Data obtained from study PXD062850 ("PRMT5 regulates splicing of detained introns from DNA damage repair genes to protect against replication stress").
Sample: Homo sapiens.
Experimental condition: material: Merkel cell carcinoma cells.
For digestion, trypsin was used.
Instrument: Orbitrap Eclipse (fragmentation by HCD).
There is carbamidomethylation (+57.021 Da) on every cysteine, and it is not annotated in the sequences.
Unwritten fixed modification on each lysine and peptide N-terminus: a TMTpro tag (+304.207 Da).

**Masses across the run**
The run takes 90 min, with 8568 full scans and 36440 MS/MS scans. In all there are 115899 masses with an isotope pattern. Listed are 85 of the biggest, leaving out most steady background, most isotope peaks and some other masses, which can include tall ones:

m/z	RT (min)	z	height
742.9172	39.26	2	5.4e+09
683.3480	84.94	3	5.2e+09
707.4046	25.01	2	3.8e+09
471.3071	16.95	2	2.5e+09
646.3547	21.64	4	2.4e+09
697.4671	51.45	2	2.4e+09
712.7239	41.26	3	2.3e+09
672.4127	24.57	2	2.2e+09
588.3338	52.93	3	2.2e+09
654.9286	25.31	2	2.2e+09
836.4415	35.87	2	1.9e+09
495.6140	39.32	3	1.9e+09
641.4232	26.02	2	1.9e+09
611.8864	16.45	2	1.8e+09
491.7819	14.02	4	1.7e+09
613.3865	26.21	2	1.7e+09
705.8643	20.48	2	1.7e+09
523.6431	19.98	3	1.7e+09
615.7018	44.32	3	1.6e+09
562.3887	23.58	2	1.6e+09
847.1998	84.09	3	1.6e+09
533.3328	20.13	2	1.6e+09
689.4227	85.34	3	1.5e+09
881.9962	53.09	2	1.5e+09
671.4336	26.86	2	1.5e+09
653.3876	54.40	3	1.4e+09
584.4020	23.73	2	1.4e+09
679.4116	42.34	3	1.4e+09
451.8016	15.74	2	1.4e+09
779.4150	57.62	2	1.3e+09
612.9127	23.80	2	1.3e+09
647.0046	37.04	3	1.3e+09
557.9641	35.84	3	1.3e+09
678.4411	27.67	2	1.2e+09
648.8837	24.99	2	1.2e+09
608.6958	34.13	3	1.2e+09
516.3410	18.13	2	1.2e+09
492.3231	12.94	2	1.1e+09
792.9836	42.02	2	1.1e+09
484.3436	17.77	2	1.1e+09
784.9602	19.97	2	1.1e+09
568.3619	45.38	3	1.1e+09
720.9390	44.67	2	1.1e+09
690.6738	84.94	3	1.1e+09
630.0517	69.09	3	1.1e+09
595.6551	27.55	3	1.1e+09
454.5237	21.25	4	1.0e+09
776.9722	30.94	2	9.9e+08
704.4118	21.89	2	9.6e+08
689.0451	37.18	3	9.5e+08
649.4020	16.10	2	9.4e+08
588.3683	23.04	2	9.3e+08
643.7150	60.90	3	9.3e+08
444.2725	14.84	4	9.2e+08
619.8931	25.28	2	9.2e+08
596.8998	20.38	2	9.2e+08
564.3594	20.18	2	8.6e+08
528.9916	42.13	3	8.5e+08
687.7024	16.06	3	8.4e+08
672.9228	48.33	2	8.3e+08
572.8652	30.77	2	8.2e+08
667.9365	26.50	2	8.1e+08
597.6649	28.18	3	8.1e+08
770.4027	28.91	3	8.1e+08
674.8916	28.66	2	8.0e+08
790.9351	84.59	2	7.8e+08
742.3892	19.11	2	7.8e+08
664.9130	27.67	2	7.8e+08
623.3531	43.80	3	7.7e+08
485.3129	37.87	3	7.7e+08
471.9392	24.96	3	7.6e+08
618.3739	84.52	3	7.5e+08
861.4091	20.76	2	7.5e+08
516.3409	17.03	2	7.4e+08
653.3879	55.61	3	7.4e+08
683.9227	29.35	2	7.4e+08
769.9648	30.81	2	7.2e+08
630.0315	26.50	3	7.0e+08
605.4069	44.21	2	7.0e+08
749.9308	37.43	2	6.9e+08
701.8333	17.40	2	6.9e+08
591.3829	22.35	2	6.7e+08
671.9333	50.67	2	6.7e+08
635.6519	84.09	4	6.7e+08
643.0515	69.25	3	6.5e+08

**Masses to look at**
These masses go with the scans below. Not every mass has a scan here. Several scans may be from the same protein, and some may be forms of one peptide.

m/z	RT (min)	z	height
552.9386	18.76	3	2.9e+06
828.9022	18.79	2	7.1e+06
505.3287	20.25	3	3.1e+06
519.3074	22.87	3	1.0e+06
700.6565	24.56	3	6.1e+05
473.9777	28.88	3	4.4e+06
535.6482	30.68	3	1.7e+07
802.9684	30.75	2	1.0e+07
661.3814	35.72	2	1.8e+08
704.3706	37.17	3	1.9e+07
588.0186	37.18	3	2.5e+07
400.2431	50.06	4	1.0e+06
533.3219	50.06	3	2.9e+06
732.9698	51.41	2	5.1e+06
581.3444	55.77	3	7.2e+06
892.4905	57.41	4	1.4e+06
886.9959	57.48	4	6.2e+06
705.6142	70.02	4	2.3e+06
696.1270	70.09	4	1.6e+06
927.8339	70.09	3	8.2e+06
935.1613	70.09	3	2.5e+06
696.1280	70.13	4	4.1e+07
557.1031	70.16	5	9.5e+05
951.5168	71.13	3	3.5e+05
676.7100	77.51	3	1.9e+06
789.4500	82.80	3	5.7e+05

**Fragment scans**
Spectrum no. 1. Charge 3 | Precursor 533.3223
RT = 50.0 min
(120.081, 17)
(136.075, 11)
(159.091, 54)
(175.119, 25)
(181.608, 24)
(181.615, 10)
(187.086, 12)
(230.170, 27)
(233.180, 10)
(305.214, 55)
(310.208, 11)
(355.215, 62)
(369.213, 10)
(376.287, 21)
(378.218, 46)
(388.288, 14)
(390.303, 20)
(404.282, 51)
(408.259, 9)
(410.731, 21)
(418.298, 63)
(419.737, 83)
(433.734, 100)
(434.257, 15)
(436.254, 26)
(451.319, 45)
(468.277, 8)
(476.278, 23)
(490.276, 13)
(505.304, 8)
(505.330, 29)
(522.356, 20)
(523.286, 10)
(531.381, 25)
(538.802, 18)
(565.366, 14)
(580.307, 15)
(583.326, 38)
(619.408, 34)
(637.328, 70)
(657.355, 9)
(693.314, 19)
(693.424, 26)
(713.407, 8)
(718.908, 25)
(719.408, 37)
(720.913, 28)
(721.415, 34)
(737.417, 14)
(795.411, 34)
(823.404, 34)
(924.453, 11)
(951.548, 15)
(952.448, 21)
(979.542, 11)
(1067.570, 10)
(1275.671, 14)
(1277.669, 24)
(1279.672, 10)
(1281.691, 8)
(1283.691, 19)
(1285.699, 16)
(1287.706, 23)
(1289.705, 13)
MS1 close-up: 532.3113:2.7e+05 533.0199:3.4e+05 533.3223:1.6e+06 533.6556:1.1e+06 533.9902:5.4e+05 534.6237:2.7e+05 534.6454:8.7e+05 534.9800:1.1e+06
Likeliest peptide: LLPAELPAK with a calcium ion in place of two protons (+37.947 Da) (unlocalised)
Match confidence: 0.90
Protein: DNA-dependent protein kinase catalytic subunit (PRKDC, P78527)
Marked peaks: b1 = 418.298, tag ion = 305.214, y1 = 451.319, y3 = 619.408, y2-NH3 = 505.330, b2 = 531.381, y2 = 522.356, a1 = 390.303, a6 = 951.548, b6 = 979.542, y3^2 = 310.208, y7 = 1067.570

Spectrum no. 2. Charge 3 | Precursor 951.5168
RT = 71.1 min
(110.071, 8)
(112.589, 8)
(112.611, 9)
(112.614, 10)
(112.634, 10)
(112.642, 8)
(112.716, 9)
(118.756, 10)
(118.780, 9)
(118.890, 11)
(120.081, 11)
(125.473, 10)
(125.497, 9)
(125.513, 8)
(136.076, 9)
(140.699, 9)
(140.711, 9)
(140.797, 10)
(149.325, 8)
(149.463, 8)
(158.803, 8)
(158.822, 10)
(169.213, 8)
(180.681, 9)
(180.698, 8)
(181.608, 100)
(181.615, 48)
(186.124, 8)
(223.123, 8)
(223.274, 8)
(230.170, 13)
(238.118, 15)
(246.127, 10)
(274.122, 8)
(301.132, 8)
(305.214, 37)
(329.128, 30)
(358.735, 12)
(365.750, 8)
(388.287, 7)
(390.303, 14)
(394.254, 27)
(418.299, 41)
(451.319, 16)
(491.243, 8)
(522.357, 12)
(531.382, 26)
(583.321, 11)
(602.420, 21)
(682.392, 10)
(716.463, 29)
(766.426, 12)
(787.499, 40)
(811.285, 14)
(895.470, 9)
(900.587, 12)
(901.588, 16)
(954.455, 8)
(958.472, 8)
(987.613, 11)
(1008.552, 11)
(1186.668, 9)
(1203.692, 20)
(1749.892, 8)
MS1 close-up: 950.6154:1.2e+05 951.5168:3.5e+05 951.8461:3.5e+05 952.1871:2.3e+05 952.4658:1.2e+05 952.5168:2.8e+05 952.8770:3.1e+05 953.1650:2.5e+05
Likeliest peptide: IIANALSSEPACLAEIEEDKA
Match confidence: 0.99
Protein: DNA-dependent protein kinase catalytic subunit (PRKDC, P78527)
Marked peaks: b1 = 418.299, b5 = 787.499, tag ion = 305.214, int(PAC) = 329.128, b4 = 716.463, b2 = 531.382, b3 = 602.420, b9 = 1203.692, a1 = 390.303, b6 = 900.587, y4 = 766.426, y2 = 522.357, b7 = 987.613, y6 = 1008.552, b9-NH3 = 1186.668, y5 = 895.470

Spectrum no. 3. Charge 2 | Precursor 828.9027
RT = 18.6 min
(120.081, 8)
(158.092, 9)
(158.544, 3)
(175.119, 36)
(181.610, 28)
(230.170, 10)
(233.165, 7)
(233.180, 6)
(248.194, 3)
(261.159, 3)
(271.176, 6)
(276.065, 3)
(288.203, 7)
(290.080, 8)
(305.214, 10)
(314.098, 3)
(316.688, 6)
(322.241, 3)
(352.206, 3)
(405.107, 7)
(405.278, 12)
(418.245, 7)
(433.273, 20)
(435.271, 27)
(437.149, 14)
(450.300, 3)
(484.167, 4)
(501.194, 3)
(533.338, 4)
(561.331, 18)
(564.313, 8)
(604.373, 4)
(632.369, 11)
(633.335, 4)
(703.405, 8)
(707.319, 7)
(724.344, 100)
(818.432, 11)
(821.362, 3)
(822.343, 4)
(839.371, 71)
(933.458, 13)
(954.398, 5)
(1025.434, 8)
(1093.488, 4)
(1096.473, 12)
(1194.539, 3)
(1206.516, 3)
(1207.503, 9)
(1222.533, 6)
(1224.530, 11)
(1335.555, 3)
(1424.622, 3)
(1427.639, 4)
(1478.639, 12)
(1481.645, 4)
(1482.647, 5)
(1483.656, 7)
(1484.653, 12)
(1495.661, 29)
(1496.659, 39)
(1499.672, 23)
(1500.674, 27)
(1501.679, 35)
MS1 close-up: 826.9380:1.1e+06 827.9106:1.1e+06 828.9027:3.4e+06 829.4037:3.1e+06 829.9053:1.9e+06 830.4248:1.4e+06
Likeliest peptide: QQAADDCEFLR
Match confidence: 0.99
Protein: Huntingtin-interacting protein 1 (HIP1, O00291)
Marked peaks: y5 = 724.344, y6 = 839.371, y1 = 175.119, y3 = 435.271, b1 = 433.273, b2 = 561.331, int(CEF) = 437.149, b6 = 933.458, a1 = 405.278, y9 = 1096.473, b3 = 632.369, b5 = 818.432, y10 = 1224.530, tag ion = 305.214, y1-NH3 = 158.092, y10-NH3 = 1207.503, y4 = 564.313, imm F = 120.081, b4 = 703.405, y8 = 1025.434, int(CE) = 290.080, y5-NH3 = 707.319, y2 = 288.203, int(DCE) = 405.107, y3-NH3 = 418.245, int(FL-CO) = 233.165, b8 = 1222.533, y2-NH3 = 271.176, y7 = 954.398, a3 = 604.373, b7 = 1093.488, y6-NH3 = 822.343, a2 = 533.338, y10-H2O = 1206.516, int(DC) = 276.065, y6-H2O = 821.362, int(FL) = 261.159, a8 = 1194.539

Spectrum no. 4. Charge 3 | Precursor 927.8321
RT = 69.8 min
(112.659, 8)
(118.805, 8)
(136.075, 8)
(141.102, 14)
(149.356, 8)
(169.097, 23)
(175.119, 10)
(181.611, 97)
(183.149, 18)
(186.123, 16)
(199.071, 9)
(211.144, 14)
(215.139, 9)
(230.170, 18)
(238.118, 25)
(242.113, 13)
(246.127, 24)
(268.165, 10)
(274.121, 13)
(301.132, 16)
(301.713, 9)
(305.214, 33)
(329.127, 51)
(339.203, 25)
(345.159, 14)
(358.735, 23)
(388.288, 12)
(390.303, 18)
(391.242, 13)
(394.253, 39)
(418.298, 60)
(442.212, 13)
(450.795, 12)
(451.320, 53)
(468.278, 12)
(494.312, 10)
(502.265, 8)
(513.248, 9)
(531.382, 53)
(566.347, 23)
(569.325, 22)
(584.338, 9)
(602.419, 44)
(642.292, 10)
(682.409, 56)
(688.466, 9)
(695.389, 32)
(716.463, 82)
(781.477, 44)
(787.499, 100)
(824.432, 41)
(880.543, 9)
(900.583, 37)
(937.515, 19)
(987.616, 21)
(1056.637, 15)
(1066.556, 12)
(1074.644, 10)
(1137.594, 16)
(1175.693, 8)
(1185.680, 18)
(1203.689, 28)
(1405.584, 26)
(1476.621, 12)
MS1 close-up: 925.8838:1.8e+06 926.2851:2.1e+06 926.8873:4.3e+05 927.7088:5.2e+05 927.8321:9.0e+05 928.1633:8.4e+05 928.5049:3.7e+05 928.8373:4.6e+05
Compared with scan 2, this peptide measures about 71.05 Da lighter. The peaks in common include scan 2's b1, b2, b3, b4, b5, b6, b7 and b9. Shifted by that mass: scan 2's y4 to 695.389 (y3 here), y5 to 824.432 (y4 here), y6 to 937.515 (y5 here).
Likeliest peptide: IIANALSSEPACLAEIEEDK
Match confidence: 0.99
Protein: DNA-dependent protein kinase catalytic subunit (PRKDC, P78527)
Marked peaks: b5 = 787.499, b4 = 716.463, b1 = 418.298, b2 = 531.382, y1 = 451.320, int(PAC) = 329.127, b3 = 602.419, y4 = 824.432, b6 = 900.583, tag ion = 305.214, y3 = 695.389, b9 = 1203.689, int(CL-CO) = 246.127, y2 = 566.347, int(PA) = 169.097, b7 = 987.616, y5 = 937.515, b9-H2O = 1185.680, a1 = 390.303, y7 = 1137.594, b8-H2O = 1056.637, int(PA-CO) = 141.102, int(ACL) = 345.159, int(CL) = 274.121, int(PACL) = 442.212, y6 = 1066.556, int(PACLAE) = 642.292, b8 = 1074.644, a4 = 688.466, int(PACLA) = 513.248, a9 = 1175.693

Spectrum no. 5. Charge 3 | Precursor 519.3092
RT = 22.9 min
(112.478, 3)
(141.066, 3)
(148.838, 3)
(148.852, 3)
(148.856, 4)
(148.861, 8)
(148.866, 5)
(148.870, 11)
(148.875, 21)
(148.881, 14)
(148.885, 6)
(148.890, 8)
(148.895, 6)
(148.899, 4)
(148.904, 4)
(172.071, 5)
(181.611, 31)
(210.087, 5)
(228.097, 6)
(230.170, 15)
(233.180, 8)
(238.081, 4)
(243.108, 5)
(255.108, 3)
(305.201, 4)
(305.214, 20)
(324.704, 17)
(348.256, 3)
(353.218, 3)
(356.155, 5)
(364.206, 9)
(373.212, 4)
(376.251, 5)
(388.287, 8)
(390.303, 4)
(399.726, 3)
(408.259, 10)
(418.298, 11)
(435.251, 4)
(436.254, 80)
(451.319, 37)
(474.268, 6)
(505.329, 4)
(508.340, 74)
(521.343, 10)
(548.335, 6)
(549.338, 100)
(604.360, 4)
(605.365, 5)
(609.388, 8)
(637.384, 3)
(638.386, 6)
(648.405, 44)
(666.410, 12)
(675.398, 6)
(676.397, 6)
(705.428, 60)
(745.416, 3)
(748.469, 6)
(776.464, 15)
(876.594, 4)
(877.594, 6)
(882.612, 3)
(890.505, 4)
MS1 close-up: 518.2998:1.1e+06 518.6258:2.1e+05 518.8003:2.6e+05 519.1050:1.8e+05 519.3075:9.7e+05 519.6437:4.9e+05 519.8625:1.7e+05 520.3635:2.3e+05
Likeliest peptide: MIVGANGTGK
Match confidence: 0.99
Protein: Structural maintenance of chromosomes protein 5 (SMC5, Q8IY18)
Marked peaks: b2 = 549.338, b1 = 436.254, y2 = 508.340, b4 = 705.428, b3 = 648.405, y1 = 451.319, tag ion = 305.214, y4-H2O^2 = 324.704, b5 = 776.464, y4 = 666.410, a2 = 521.343, a1 = 408.259, y3 = 609.388, a5 = 748.469, int(GAN) = 243.108, int(NG) = 172.071, b6 = 890.505, y3^2 = 305.201

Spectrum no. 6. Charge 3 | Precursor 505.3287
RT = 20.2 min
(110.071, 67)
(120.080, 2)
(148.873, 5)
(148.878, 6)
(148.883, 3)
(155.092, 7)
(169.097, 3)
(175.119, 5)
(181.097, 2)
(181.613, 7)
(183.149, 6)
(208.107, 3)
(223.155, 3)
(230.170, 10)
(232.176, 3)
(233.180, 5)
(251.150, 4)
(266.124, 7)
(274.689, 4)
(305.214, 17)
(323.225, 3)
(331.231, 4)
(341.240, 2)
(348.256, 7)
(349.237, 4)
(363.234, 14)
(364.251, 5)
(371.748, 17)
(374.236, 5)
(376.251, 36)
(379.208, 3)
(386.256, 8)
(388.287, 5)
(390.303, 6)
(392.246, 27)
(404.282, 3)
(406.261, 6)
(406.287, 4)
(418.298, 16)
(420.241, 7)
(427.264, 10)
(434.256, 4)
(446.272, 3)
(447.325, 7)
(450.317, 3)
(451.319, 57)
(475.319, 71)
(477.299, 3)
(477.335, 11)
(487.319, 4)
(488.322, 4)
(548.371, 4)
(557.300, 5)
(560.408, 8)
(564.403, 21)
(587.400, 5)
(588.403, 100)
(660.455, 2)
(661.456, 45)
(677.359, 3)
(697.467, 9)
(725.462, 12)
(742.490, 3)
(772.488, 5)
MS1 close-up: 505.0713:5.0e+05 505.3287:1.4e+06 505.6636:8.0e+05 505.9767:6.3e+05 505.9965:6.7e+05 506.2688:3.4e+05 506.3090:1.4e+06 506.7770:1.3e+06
Likeliest peptide: AVLHQPLK
Match confidence: 0.99
Protein: Protein transport protein Sec24D (SEC24D, O94855)
Marked peaks: b3 = 588.403, b2 = 475.319, imm H = 110.071, y1 = 451.319, y3 = 661.456, b1 = 376.251, y2 = 564.403, tag ion = 305.214, b4^2 = 363.234, b4 = 725.462, b5^2 = 427.264, a4 = 697.467, a3 = 560.408, a2 = 447.325, int(HQ) = 266.124, a1 = 348.256, y4-NH3 = 772.488, int(LH) = 251.150, y3^2 = 331.231, int(LHQ) = 379.208, int(LH-CO) = 223.155

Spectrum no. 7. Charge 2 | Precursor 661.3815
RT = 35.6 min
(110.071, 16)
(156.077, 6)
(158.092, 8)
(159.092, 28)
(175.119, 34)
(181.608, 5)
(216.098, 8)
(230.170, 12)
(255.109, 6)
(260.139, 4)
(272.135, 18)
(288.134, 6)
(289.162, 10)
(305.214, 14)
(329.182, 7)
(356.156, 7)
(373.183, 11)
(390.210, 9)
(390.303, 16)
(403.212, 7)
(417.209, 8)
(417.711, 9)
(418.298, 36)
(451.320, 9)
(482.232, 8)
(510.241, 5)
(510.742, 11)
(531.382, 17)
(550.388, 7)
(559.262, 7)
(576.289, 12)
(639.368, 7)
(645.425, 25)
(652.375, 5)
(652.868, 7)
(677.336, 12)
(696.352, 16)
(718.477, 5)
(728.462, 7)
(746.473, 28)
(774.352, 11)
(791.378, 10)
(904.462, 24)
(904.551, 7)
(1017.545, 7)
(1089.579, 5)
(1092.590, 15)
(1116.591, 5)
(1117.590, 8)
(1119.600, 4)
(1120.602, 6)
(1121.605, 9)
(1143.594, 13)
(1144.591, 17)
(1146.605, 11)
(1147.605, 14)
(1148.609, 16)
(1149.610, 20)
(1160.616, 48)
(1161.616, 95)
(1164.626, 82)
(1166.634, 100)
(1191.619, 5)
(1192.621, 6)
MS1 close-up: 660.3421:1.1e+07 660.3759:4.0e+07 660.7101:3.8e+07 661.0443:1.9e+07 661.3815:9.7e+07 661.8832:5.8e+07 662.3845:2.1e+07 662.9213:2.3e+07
Likeliest peptide: LLNTWTNR
Match confidence: 0.99
Protein: DNA-dependent protein kinase catalytic subunit (PRKDC, P78527)
Marked peaks: b1 = 418.298, y1 = 175.119, b4 = 746.473, imm W = 159.092, b3 = 645.425, y7 = 904.462, y2-NH3 = 272.135, b2 = 531.382, a1 = 390.303, tag ion = 305.214, y4 = 576.289, y5 = 677.336, y3-NH3 = 373.183, y6-NH3 = 774.352, y2 = 289.162, y6 = 791.378, y3 = 390.210, y1-NH3 = 158.092, precursor-NH3^2 = 652.868, b4-H2O = 728.462, int(LNT) = 329.182, y4-NH3 = 559.262, precursor-H2O^2 = 652.375, a4 = 718.477

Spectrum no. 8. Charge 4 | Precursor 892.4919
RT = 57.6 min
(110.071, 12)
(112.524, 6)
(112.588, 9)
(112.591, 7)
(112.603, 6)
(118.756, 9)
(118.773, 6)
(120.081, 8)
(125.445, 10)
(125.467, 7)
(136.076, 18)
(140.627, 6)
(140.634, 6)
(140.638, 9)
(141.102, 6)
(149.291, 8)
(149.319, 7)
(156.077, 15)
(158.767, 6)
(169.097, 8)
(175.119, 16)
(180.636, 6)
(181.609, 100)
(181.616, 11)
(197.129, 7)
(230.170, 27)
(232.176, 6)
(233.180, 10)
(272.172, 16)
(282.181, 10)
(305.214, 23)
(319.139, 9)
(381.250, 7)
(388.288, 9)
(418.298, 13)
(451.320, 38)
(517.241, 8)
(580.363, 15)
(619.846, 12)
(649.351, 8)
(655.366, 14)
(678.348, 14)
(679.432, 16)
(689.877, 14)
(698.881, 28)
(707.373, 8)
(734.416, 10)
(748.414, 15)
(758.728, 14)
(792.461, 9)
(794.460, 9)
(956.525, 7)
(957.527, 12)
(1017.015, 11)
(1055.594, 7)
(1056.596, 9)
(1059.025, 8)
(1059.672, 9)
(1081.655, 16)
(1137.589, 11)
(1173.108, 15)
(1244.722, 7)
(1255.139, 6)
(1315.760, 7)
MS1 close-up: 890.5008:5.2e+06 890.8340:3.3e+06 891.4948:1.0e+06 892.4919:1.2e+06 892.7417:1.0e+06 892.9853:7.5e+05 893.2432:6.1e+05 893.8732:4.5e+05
Likeliest peptide: KEEENASVIDSAELQAYPALVVEK with a sodium ion in place of a proton (+21.982 Da); the site is not settled
Match confidence: 0.40
Protein: DNA-dependent protein kinase catalytic subunit (PRKDC, P78527), if the peptide is right
Marked peaks: y1 = 451.320, b7^2 = 698.881, tag ion = 305.214, imm Y = 136.076, y3 = 679.432, y2 = 580.363, b8^2 = 748.414, b16^2 = 1173.108, b7-H2O^2 = 689.877, b6^2 = 655.366, b5^2 = 619.846, b13^2 = 1017.015, b15^2 = 1137.589, int(PAL) = 282.181, y7 = 1059.672, int(PALV) = 381.250

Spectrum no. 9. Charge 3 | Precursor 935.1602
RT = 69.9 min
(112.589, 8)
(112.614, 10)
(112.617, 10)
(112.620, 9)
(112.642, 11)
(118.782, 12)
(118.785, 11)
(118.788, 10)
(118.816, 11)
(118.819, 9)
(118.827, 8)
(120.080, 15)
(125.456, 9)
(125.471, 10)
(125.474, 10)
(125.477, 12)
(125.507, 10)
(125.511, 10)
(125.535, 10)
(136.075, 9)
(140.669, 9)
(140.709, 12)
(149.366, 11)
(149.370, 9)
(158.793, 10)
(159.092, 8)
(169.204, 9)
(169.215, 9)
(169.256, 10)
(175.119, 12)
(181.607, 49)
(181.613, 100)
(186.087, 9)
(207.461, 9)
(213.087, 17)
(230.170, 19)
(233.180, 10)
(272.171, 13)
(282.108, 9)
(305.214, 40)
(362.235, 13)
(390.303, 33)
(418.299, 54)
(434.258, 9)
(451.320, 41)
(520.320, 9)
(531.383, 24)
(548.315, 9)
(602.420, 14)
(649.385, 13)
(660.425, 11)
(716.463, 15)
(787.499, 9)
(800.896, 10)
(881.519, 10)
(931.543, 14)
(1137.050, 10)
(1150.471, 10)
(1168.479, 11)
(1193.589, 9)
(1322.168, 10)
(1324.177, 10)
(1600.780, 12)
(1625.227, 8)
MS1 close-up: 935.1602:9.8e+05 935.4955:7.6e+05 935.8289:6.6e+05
Likeliest peptide: IIANALSSEPACLAEIEEDK with a sodium ion in place of a proton (+21.982 Da) (unlocalised)
Match confidence: 0.40
Protein: DNA-dependent protein kinase catalytic subunit (PRKDC, P78527), if the peptide is right
Marked peaks: b1 = 418.299, y1 = 451.320, tag ion = 305.214, a1 = 390.303, b2 = 531.383, b4 = 716.463, b3 = 602.420, y11 = 1600.780, y18^2 = 1137.050, y11^2 = 800.896, y19^2 = 1193.589, b5 = 787.499

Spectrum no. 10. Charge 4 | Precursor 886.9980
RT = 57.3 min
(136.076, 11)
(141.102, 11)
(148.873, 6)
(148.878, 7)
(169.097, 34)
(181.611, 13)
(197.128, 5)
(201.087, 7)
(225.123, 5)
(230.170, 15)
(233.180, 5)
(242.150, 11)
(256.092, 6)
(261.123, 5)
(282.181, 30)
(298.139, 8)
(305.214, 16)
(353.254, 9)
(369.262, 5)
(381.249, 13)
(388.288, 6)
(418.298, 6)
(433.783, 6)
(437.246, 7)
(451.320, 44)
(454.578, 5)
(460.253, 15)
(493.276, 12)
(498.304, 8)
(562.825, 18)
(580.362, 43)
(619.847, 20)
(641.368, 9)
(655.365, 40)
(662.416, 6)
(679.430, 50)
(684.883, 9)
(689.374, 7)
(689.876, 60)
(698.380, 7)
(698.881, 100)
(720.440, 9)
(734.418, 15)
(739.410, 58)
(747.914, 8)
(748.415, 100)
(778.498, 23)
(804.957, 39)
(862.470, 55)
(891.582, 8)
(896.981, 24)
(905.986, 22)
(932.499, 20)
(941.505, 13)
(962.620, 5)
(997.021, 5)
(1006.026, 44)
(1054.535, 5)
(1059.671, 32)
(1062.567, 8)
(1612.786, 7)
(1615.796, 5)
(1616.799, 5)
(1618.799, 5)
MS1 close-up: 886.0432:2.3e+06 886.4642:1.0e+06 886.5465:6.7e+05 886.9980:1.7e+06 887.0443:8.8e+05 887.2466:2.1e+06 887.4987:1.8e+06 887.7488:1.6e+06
Likeliest peptide: KEEENASVIDSAELQAYPALVVEK
Match confidence: 0.99
Protein: DNA-dependent protein kinase catalytic subunit (PRKDC, P78527)
Marked peaks: b7^2 = 698.881, b8^2 = 748.415, b7-H2O^2 = 689.876, b8-H2O^2 = 739.410, b10^2 = 862.470, y3 = 679.430, y1 = 451.320, b13^2 = 1006.026, y2 = 580.362, b6^2 = 655.365, b9^2 = 804.957, int(PA) = 169.097, y7 = 1059.671, int(PAL) = 282.181, b11-H2O^2 = 896.981, y4 = 778.498, b11^2 = 905.986, b12-H2O^2 = 932.499, b5^2 = 619.847, b4^2 = 562.825, tag ion = 305.214, b12^2 = 941.505, int(PALV) = 381.249, imm Y = 136.076, int(PA-CO) = 141.102, int(LQ) = 242.150, y5 = 891.582, b3^2 = 498.304, b14^2 = 1062.567, int(AE) = 201.087, b2^2 = 433.783, b1^2 = 369.262, int(YP) = 261.123, y6 = 962.620, b13-H2O^2 = 997.021

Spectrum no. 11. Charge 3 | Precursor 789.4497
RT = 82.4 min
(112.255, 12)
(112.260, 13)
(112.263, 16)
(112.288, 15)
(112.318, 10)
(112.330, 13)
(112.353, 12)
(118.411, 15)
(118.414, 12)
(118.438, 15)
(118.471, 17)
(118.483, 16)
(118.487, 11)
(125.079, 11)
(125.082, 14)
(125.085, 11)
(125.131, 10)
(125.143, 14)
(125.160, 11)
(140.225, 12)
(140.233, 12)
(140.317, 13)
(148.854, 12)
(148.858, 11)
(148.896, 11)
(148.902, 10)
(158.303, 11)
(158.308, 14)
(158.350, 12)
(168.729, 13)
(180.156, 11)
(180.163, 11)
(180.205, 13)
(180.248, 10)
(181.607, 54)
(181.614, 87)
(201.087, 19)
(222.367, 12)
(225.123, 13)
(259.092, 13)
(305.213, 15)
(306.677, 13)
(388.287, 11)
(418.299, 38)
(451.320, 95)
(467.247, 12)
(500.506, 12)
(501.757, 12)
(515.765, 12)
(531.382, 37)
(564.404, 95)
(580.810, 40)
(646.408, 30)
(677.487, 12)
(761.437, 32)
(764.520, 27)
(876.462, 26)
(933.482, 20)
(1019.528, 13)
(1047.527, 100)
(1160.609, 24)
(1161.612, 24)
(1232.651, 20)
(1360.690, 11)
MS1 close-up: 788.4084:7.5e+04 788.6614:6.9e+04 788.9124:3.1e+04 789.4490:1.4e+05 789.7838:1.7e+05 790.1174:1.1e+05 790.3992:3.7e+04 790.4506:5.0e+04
Likeliest peptide: LLDDN(+0.98)GNIAEELSILK
Match confidence: 0.99
Protein: Selenoprotein F (SELENOF, O60613)
Marked peaks: b7 = 1047.527, y2 = 564.404, y1 = 451.320, b1 = 418.299, b2 = 531.382, b4 = 761.437, b3 = 646.408, y4 = 764.520, b5 = 876.462, b8 = 1160.609, b8 iso1 = 1161.612, b6 = 933.482, int(AE) = 201.087, tag ion = 305.213, a7 = 1019.528, int(EE) = 259.092, y3 = 677.487, b10 = 1360.690

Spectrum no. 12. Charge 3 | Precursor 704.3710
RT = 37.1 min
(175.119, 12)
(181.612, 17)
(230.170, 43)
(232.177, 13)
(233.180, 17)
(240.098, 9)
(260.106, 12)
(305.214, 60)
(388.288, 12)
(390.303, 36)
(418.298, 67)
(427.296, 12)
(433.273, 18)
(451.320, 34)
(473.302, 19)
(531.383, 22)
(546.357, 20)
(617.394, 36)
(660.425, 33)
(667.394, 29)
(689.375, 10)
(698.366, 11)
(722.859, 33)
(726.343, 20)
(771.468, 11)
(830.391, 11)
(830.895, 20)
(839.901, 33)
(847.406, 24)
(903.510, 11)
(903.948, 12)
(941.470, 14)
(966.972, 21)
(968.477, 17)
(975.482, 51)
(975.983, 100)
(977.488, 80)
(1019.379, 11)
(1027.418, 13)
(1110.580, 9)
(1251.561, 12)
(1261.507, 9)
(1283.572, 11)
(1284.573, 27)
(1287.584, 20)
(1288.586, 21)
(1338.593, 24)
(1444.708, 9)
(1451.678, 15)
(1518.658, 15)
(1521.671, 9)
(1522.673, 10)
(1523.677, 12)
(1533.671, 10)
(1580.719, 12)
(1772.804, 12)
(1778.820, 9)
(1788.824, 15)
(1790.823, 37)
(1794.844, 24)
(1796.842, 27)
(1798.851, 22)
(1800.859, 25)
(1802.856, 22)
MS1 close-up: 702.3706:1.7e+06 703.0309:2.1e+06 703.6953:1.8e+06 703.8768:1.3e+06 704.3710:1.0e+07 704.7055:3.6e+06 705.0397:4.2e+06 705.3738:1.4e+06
Likeliest peptide: ILELSGSSSEDSEK with a sodium ion in place of a proton (+21.982 Da) (unlocalised)
Match confidence: 0.90
Protein: DNA-dependent protein kinase catalytic subunit (PRKDC, P78527)
Marked peaks: b1 = 418.298, tag ion = 305.214, a1 = 390.303, y1 = 451.320, b3 = 660.425, y3 = 667.394, y10 = 1338.593, y13^2 = 847.406, b2 = 531.383, y11^2 = 726.343, y11 = 1451.678, y9 = 1251.561, y12 = 1580.719, precursor-H2O^3 = 698.366, b11 = 1444.708

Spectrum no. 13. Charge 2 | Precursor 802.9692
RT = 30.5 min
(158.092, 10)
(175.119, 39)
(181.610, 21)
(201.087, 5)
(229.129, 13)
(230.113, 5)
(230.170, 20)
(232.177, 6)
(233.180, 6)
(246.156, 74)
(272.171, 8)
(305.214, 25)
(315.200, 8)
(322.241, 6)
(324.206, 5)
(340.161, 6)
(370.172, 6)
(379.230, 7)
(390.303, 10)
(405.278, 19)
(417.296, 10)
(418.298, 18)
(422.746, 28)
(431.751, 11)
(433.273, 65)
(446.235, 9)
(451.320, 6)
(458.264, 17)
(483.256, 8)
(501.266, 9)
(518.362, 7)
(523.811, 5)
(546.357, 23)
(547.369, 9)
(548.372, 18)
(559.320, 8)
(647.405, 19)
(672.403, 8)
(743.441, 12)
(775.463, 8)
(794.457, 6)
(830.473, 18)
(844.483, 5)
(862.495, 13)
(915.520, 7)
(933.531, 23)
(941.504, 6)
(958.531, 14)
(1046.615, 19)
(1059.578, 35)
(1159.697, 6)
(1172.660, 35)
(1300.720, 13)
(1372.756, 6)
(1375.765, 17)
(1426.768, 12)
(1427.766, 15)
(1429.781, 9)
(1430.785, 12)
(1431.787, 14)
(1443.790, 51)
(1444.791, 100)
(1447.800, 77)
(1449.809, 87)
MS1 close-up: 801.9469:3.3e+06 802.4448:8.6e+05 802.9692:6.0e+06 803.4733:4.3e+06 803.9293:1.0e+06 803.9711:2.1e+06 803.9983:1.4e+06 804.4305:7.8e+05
Likeliest peptide: QITQSALLAEAR
Match confidence: 0.99
Protein: DNA-dependent protein kinase catalytic subunit (PRKDC, P78527)
Marked peaks: y2 = 246.156, b1 = 433.273, y1 = 175.119, y11 = 1172.660, y10 = 1059.578, tag ion = 305.214, b6 = 933.531, b2 = 546.357, b7 = 1046.615, a1 = 405.278, b3 = 647.405, y8 = 830.473, y9 = 958.531, y2-NH3 = 229.129, b5 = 862.495, y7 = 743.441, y1-NH3 = 158.092, y4 = 446.235, y6 = 672.403, y5 = 559.320, b4 = 775.463, a2 = 518.362, b6-H2O = 915.520, y9-NH3 = 941.504, b8 = 1159.697, precursor-NH3^2 = 794.457, int(AE) = 201.087, int(TQ) = 230.113, b5-H2O = 844.483

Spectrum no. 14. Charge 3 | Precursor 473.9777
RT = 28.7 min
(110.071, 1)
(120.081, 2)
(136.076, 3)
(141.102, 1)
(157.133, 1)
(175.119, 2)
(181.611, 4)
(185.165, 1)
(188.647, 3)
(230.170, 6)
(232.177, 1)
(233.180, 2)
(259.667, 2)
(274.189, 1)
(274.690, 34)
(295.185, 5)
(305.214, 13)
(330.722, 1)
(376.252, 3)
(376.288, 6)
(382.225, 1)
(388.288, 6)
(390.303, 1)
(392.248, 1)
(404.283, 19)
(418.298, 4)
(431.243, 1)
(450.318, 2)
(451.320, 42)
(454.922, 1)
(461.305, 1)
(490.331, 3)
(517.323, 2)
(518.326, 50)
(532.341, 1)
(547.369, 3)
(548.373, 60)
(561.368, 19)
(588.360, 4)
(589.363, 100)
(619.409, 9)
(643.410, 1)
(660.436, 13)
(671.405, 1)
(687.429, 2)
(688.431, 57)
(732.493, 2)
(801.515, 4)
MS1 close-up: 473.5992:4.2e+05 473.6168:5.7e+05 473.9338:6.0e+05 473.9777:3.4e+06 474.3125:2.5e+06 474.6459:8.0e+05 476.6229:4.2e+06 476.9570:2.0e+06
Likeliest peptide: VNAVIAPK
Match confidence: 0.99
Protein: Structural maintenance of chromosomes protein 5 (SMC5, Q8IY18)
Marked peaks: b3 = 589.363, y2 = 548.373, b4 = 688.431, b2 = 518.326, y1 = 451.320, y2^2 = 274.690, b1 = 404.283, a3 = 561.368, tag ion = 305.214, a4 = 660.436, y3 = 619.409, a1 = 376.288, b5 = 801.515, a2 = 490.331, y4 = 732.493, b4-NH3 = 671.405

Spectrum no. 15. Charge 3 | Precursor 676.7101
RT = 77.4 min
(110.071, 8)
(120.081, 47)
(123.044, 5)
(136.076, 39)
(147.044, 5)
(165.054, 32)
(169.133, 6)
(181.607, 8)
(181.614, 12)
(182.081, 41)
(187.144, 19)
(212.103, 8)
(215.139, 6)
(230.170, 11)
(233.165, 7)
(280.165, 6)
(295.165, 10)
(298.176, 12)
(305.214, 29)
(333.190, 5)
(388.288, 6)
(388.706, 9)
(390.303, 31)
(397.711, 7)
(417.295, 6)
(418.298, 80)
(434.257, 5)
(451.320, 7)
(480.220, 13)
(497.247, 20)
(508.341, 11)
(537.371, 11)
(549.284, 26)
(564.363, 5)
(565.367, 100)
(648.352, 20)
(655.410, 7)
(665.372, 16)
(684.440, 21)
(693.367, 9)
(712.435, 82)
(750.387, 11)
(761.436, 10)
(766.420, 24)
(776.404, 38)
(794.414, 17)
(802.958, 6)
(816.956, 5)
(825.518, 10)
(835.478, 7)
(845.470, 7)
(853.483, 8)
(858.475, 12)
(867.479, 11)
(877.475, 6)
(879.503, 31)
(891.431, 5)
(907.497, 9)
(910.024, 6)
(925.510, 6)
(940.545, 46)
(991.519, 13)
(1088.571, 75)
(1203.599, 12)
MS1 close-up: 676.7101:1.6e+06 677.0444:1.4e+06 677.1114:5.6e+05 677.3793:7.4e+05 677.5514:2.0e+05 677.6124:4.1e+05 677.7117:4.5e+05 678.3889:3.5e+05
Likeliest peptide: IFFIDPNERPVTLY
Match confidence: 0.99
Protein: YEATS domain-containing protein 4 (YEATS4, O95619)
Marked peaks: b2 = 565.367, b3 = 712.435, b1 = 418.298, y9 = 1088.571, imm F = 120.081, b5 = 940.545, y1 = 182.081, imm Y = 136.076, a1 = 390.303, tag ion = 305.214, a3 = 684.440, int(PNER) = 497.247, int(TL-CO) = 187.144, y8 = 991.519, y10 = 1203.599, int(PVT) = 298.176, b12-H2O^2 = 858.475, b12^2 = 867.479, a2 = 537.371, y2 = 295.165, b4 = 825.518, int(PNERPV) = 693.367, int(PN) = 212.103, y7 = 877.475, int(TL) = 215.139, int(PVT-H2O) = 280.165, b11^2 = 816.956

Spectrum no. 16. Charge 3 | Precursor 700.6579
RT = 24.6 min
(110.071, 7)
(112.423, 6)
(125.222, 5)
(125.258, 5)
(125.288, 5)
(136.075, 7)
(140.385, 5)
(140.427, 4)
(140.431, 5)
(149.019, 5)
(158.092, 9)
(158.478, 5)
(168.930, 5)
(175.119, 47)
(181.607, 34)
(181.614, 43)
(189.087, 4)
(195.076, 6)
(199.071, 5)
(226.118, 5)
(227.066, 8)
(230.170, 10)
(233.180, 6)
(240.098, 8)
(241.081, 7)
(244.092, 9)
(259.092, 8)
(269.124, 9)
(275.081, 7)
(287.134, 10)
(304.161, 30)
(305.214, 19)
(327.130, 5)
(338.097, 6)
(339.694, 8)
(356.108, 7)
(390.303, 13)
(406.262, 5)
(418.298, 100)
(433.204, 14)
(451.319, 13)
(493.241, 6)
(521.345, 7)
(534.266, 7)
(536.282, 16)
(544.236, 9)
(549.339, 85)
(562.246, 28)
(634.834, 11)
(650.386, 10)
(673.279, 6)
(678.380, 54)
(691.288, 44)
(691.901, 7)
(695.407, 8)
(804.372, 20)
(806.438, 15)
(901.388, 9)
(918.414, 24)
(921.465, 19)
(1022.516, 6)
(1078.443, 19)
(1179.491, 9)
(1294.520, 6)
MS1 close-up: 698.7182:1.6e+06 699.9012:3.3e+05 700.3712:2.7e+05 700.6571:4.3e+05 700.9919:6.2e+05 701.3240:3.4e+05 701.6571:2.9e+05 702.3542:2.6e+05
Likeliest peptide: LMEQDTCNLEEEER
Match confidence: 0.99
Protein: Structural maintenance of chromosomes protein 5 (SMC5, Q8IY18)
Marked peaks: b1 = 418.298, b2 = 549.339, b3 = 678.380, y1 = 175.119, y5 = 691.288, y2 = 304.161, y4 = 562.246, y7 = 918.414, y6 = 804.372, y8 = 1078.443, b5 = 921.465, tag ion = 305.214, b4 = 806.438, y3 = 433.204, a1 = 390.303, y2-NH3 = 287.134, a3 = 650.386, y4-H2O = 544.236, y7-NH3 = 901.388, int(QD) = 244.092, y9 = 1179.491, y1-NH3 = 158.092, int(EE) = 259.092, int(EE-H2O) = 241.081, int(CN) = 275.081, a2 = 521.345, y5-H2O = 673.279, y10 = 1294.520, b6 = 1022.516

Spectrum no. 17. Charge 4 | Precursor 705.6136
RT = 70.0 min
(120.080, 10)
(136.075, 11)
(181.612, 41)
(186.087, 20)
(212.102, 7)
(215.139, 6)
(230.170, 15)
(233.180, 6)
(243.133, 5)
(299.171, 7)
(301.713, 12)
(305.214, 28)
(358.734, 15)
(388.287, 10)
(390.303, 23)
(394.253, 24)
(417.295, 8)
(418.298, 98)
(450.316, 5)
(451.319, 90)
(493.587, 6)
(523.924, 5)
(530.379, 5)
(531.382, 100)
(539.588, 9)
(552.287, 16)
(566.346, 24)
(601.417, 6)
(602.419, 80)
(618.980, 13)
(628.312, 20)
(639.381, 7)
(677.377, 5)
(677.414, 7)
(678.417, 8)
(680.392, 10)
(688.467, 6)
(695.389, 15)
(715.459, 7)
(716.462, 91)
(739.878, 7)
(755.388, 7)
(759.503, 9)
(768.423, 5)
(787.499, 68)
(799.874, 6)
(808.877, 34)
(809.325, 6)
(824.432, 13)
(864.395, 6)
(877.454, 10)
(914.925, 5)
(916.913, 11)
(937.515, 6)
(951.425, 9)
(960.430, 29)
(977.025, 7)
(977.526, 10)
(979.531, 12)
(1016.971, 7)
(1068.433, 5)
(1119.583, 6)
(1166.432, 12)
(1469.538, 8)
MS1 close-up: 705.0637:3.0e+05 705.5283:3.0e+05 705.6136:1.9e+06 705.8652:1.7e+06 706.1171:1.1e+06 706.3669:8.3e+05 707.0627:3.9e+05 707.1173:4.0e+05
Against scan 4, this peptide measures about 37.95 Da heavier. The peaks in common include scan 4's b3, b4, b5, y1, y2, y3, y4 and y5.
Likeliest peptide: IIANALSSEPACLAEIEEDK and a calcium ion in place of two protons (+37.947 Da), position not fixed by the fragments
Match confidence: 0.90
Protein: DNA-dependent protein kinase catalytic subunit (PRKDC, P78527)
Marked peaks: b2 = 531.382, b1 = 418.298, b4 = 716.462, y1 = 451.319, b3 = 602.419, b5 = 787.499, y14^2 = 960.430, tag ion = 305.214, y2 = 566.346, a1 = 390.303, int(AN) = 186.087, y3 = 695.389, y4 = 824.432, y13^2 = 916.913, y14-H2O^2 = 951.425, a5 = 759.503, int(IAN) = 299.171, y15^2 = 1016.971, y7-H2O = 1119.583, y5 = 937.515, y12-H2O^2 = 864.395, int(EI-CO) = 215.139, a4 = 688.467, y3-H2O = 677.377, int(EI) = 243.133

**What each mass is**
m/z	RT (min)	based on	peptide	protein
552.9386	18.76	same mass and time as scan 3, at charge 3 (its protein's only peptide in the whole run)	QQAADDCEFLR	HIP1 (rests on one peptide)
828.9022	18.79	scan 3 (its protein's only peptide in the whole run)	QQAADDCEFLR	HIP1 (rests on one peptide)
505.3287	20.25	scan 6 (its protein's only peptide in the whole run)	AVLHQPLK	SEC24D (rests on one peptide)
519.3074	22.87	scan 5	MIVGANGTGK	SMC5
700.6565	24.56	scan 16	LMEQDTCNLEEEER	SMC5
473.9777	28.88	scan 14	VNAVIAPK	SMC5
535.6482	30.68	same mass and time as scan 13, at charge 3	QITQSALLAEAR	PRKDC
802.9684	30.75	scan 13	QITQSALLAEAR	PRKDC
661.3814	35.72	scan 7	LLNTWTNR	PRKDC
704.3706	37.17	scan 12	ILELSGSSSEDSEK with a sodium ion in place of a proton (+21.982 Da) (unlocalised)	PRKDC
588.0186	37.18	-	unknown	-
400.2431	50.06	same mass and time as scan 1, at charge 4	LLPAELPAK plus a calcium ion in place of two protons (+37.947 Da), site not determined	PRKDC
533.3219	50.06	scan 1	LLPAELPAK, carrying a calcium ion in place of two protons (+37.947 Da) at an undetermined site	PRKDC
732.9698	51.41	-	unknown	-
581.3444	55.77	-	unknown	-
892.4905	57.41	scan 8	KEEENASVIDSAELQAYPALVVEK with a sodium ion in place of a proton (+21.982 Da); the site is not settled (only a guess)	PRKDC, if the peptide is right
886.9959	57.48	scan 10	KEEENASVIDSAELQAYPALVVEK	PRKDC
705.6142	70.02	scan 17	IIANALSSEPACLAEIEEDK, carrying a calcium ion in place of two protons (+37.947 Da) at an undetermined site	PRKDC
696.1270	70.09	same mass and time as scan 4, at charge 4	IIANALSSEPACLAEIEEDK	PRKDC
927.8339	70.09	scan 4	IIANALSSEPACLAEIEEDK	PRKDC
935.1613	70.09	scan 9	IIANALSSEPACLAEIEEDK with a sodium ion in place of a proton (+21.982 Da); the site is not settled (only a guess)	PRKDC, if the peptide is right
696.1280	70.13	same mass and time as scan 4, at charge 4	IIANALSSEPACLAEIEEDK	PRKDC
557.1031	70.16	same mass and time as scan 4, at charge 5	IIANALSSEPACLAEIEEDK	PRKDC
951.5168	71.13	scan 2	IIANALSSEPACLAEIEEDKA	PRKDC
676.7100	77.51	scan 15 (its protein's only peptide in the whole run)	IFFIDPNERPVTLY	YEATS4 (rests on one peptide)
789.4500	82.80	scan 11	LLDDN(+0.98)GNIAEELSILK	SELENOF

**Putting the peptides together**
- Scans 1, 2, 4, 7, 10, 12, 13 and 17: 7 peptides of DNA-dependent protein kinase catalytic subunit (PRKDC, P78527). These scans cover residues 2900-2908, 2951-2962, 3160-3167, 3336-3356, 3359-3372 and 3426-3449 of its 4128 residues. Scans 8 and 9 may belong here too.
- Scans 5, 14 and 16: 3 peptides of Structural maintenance of chromosomes protein 5 (SMC5, Q8IY18). These scans cover residues 77-86, 535-542 and 720-733 of its 1101 residues.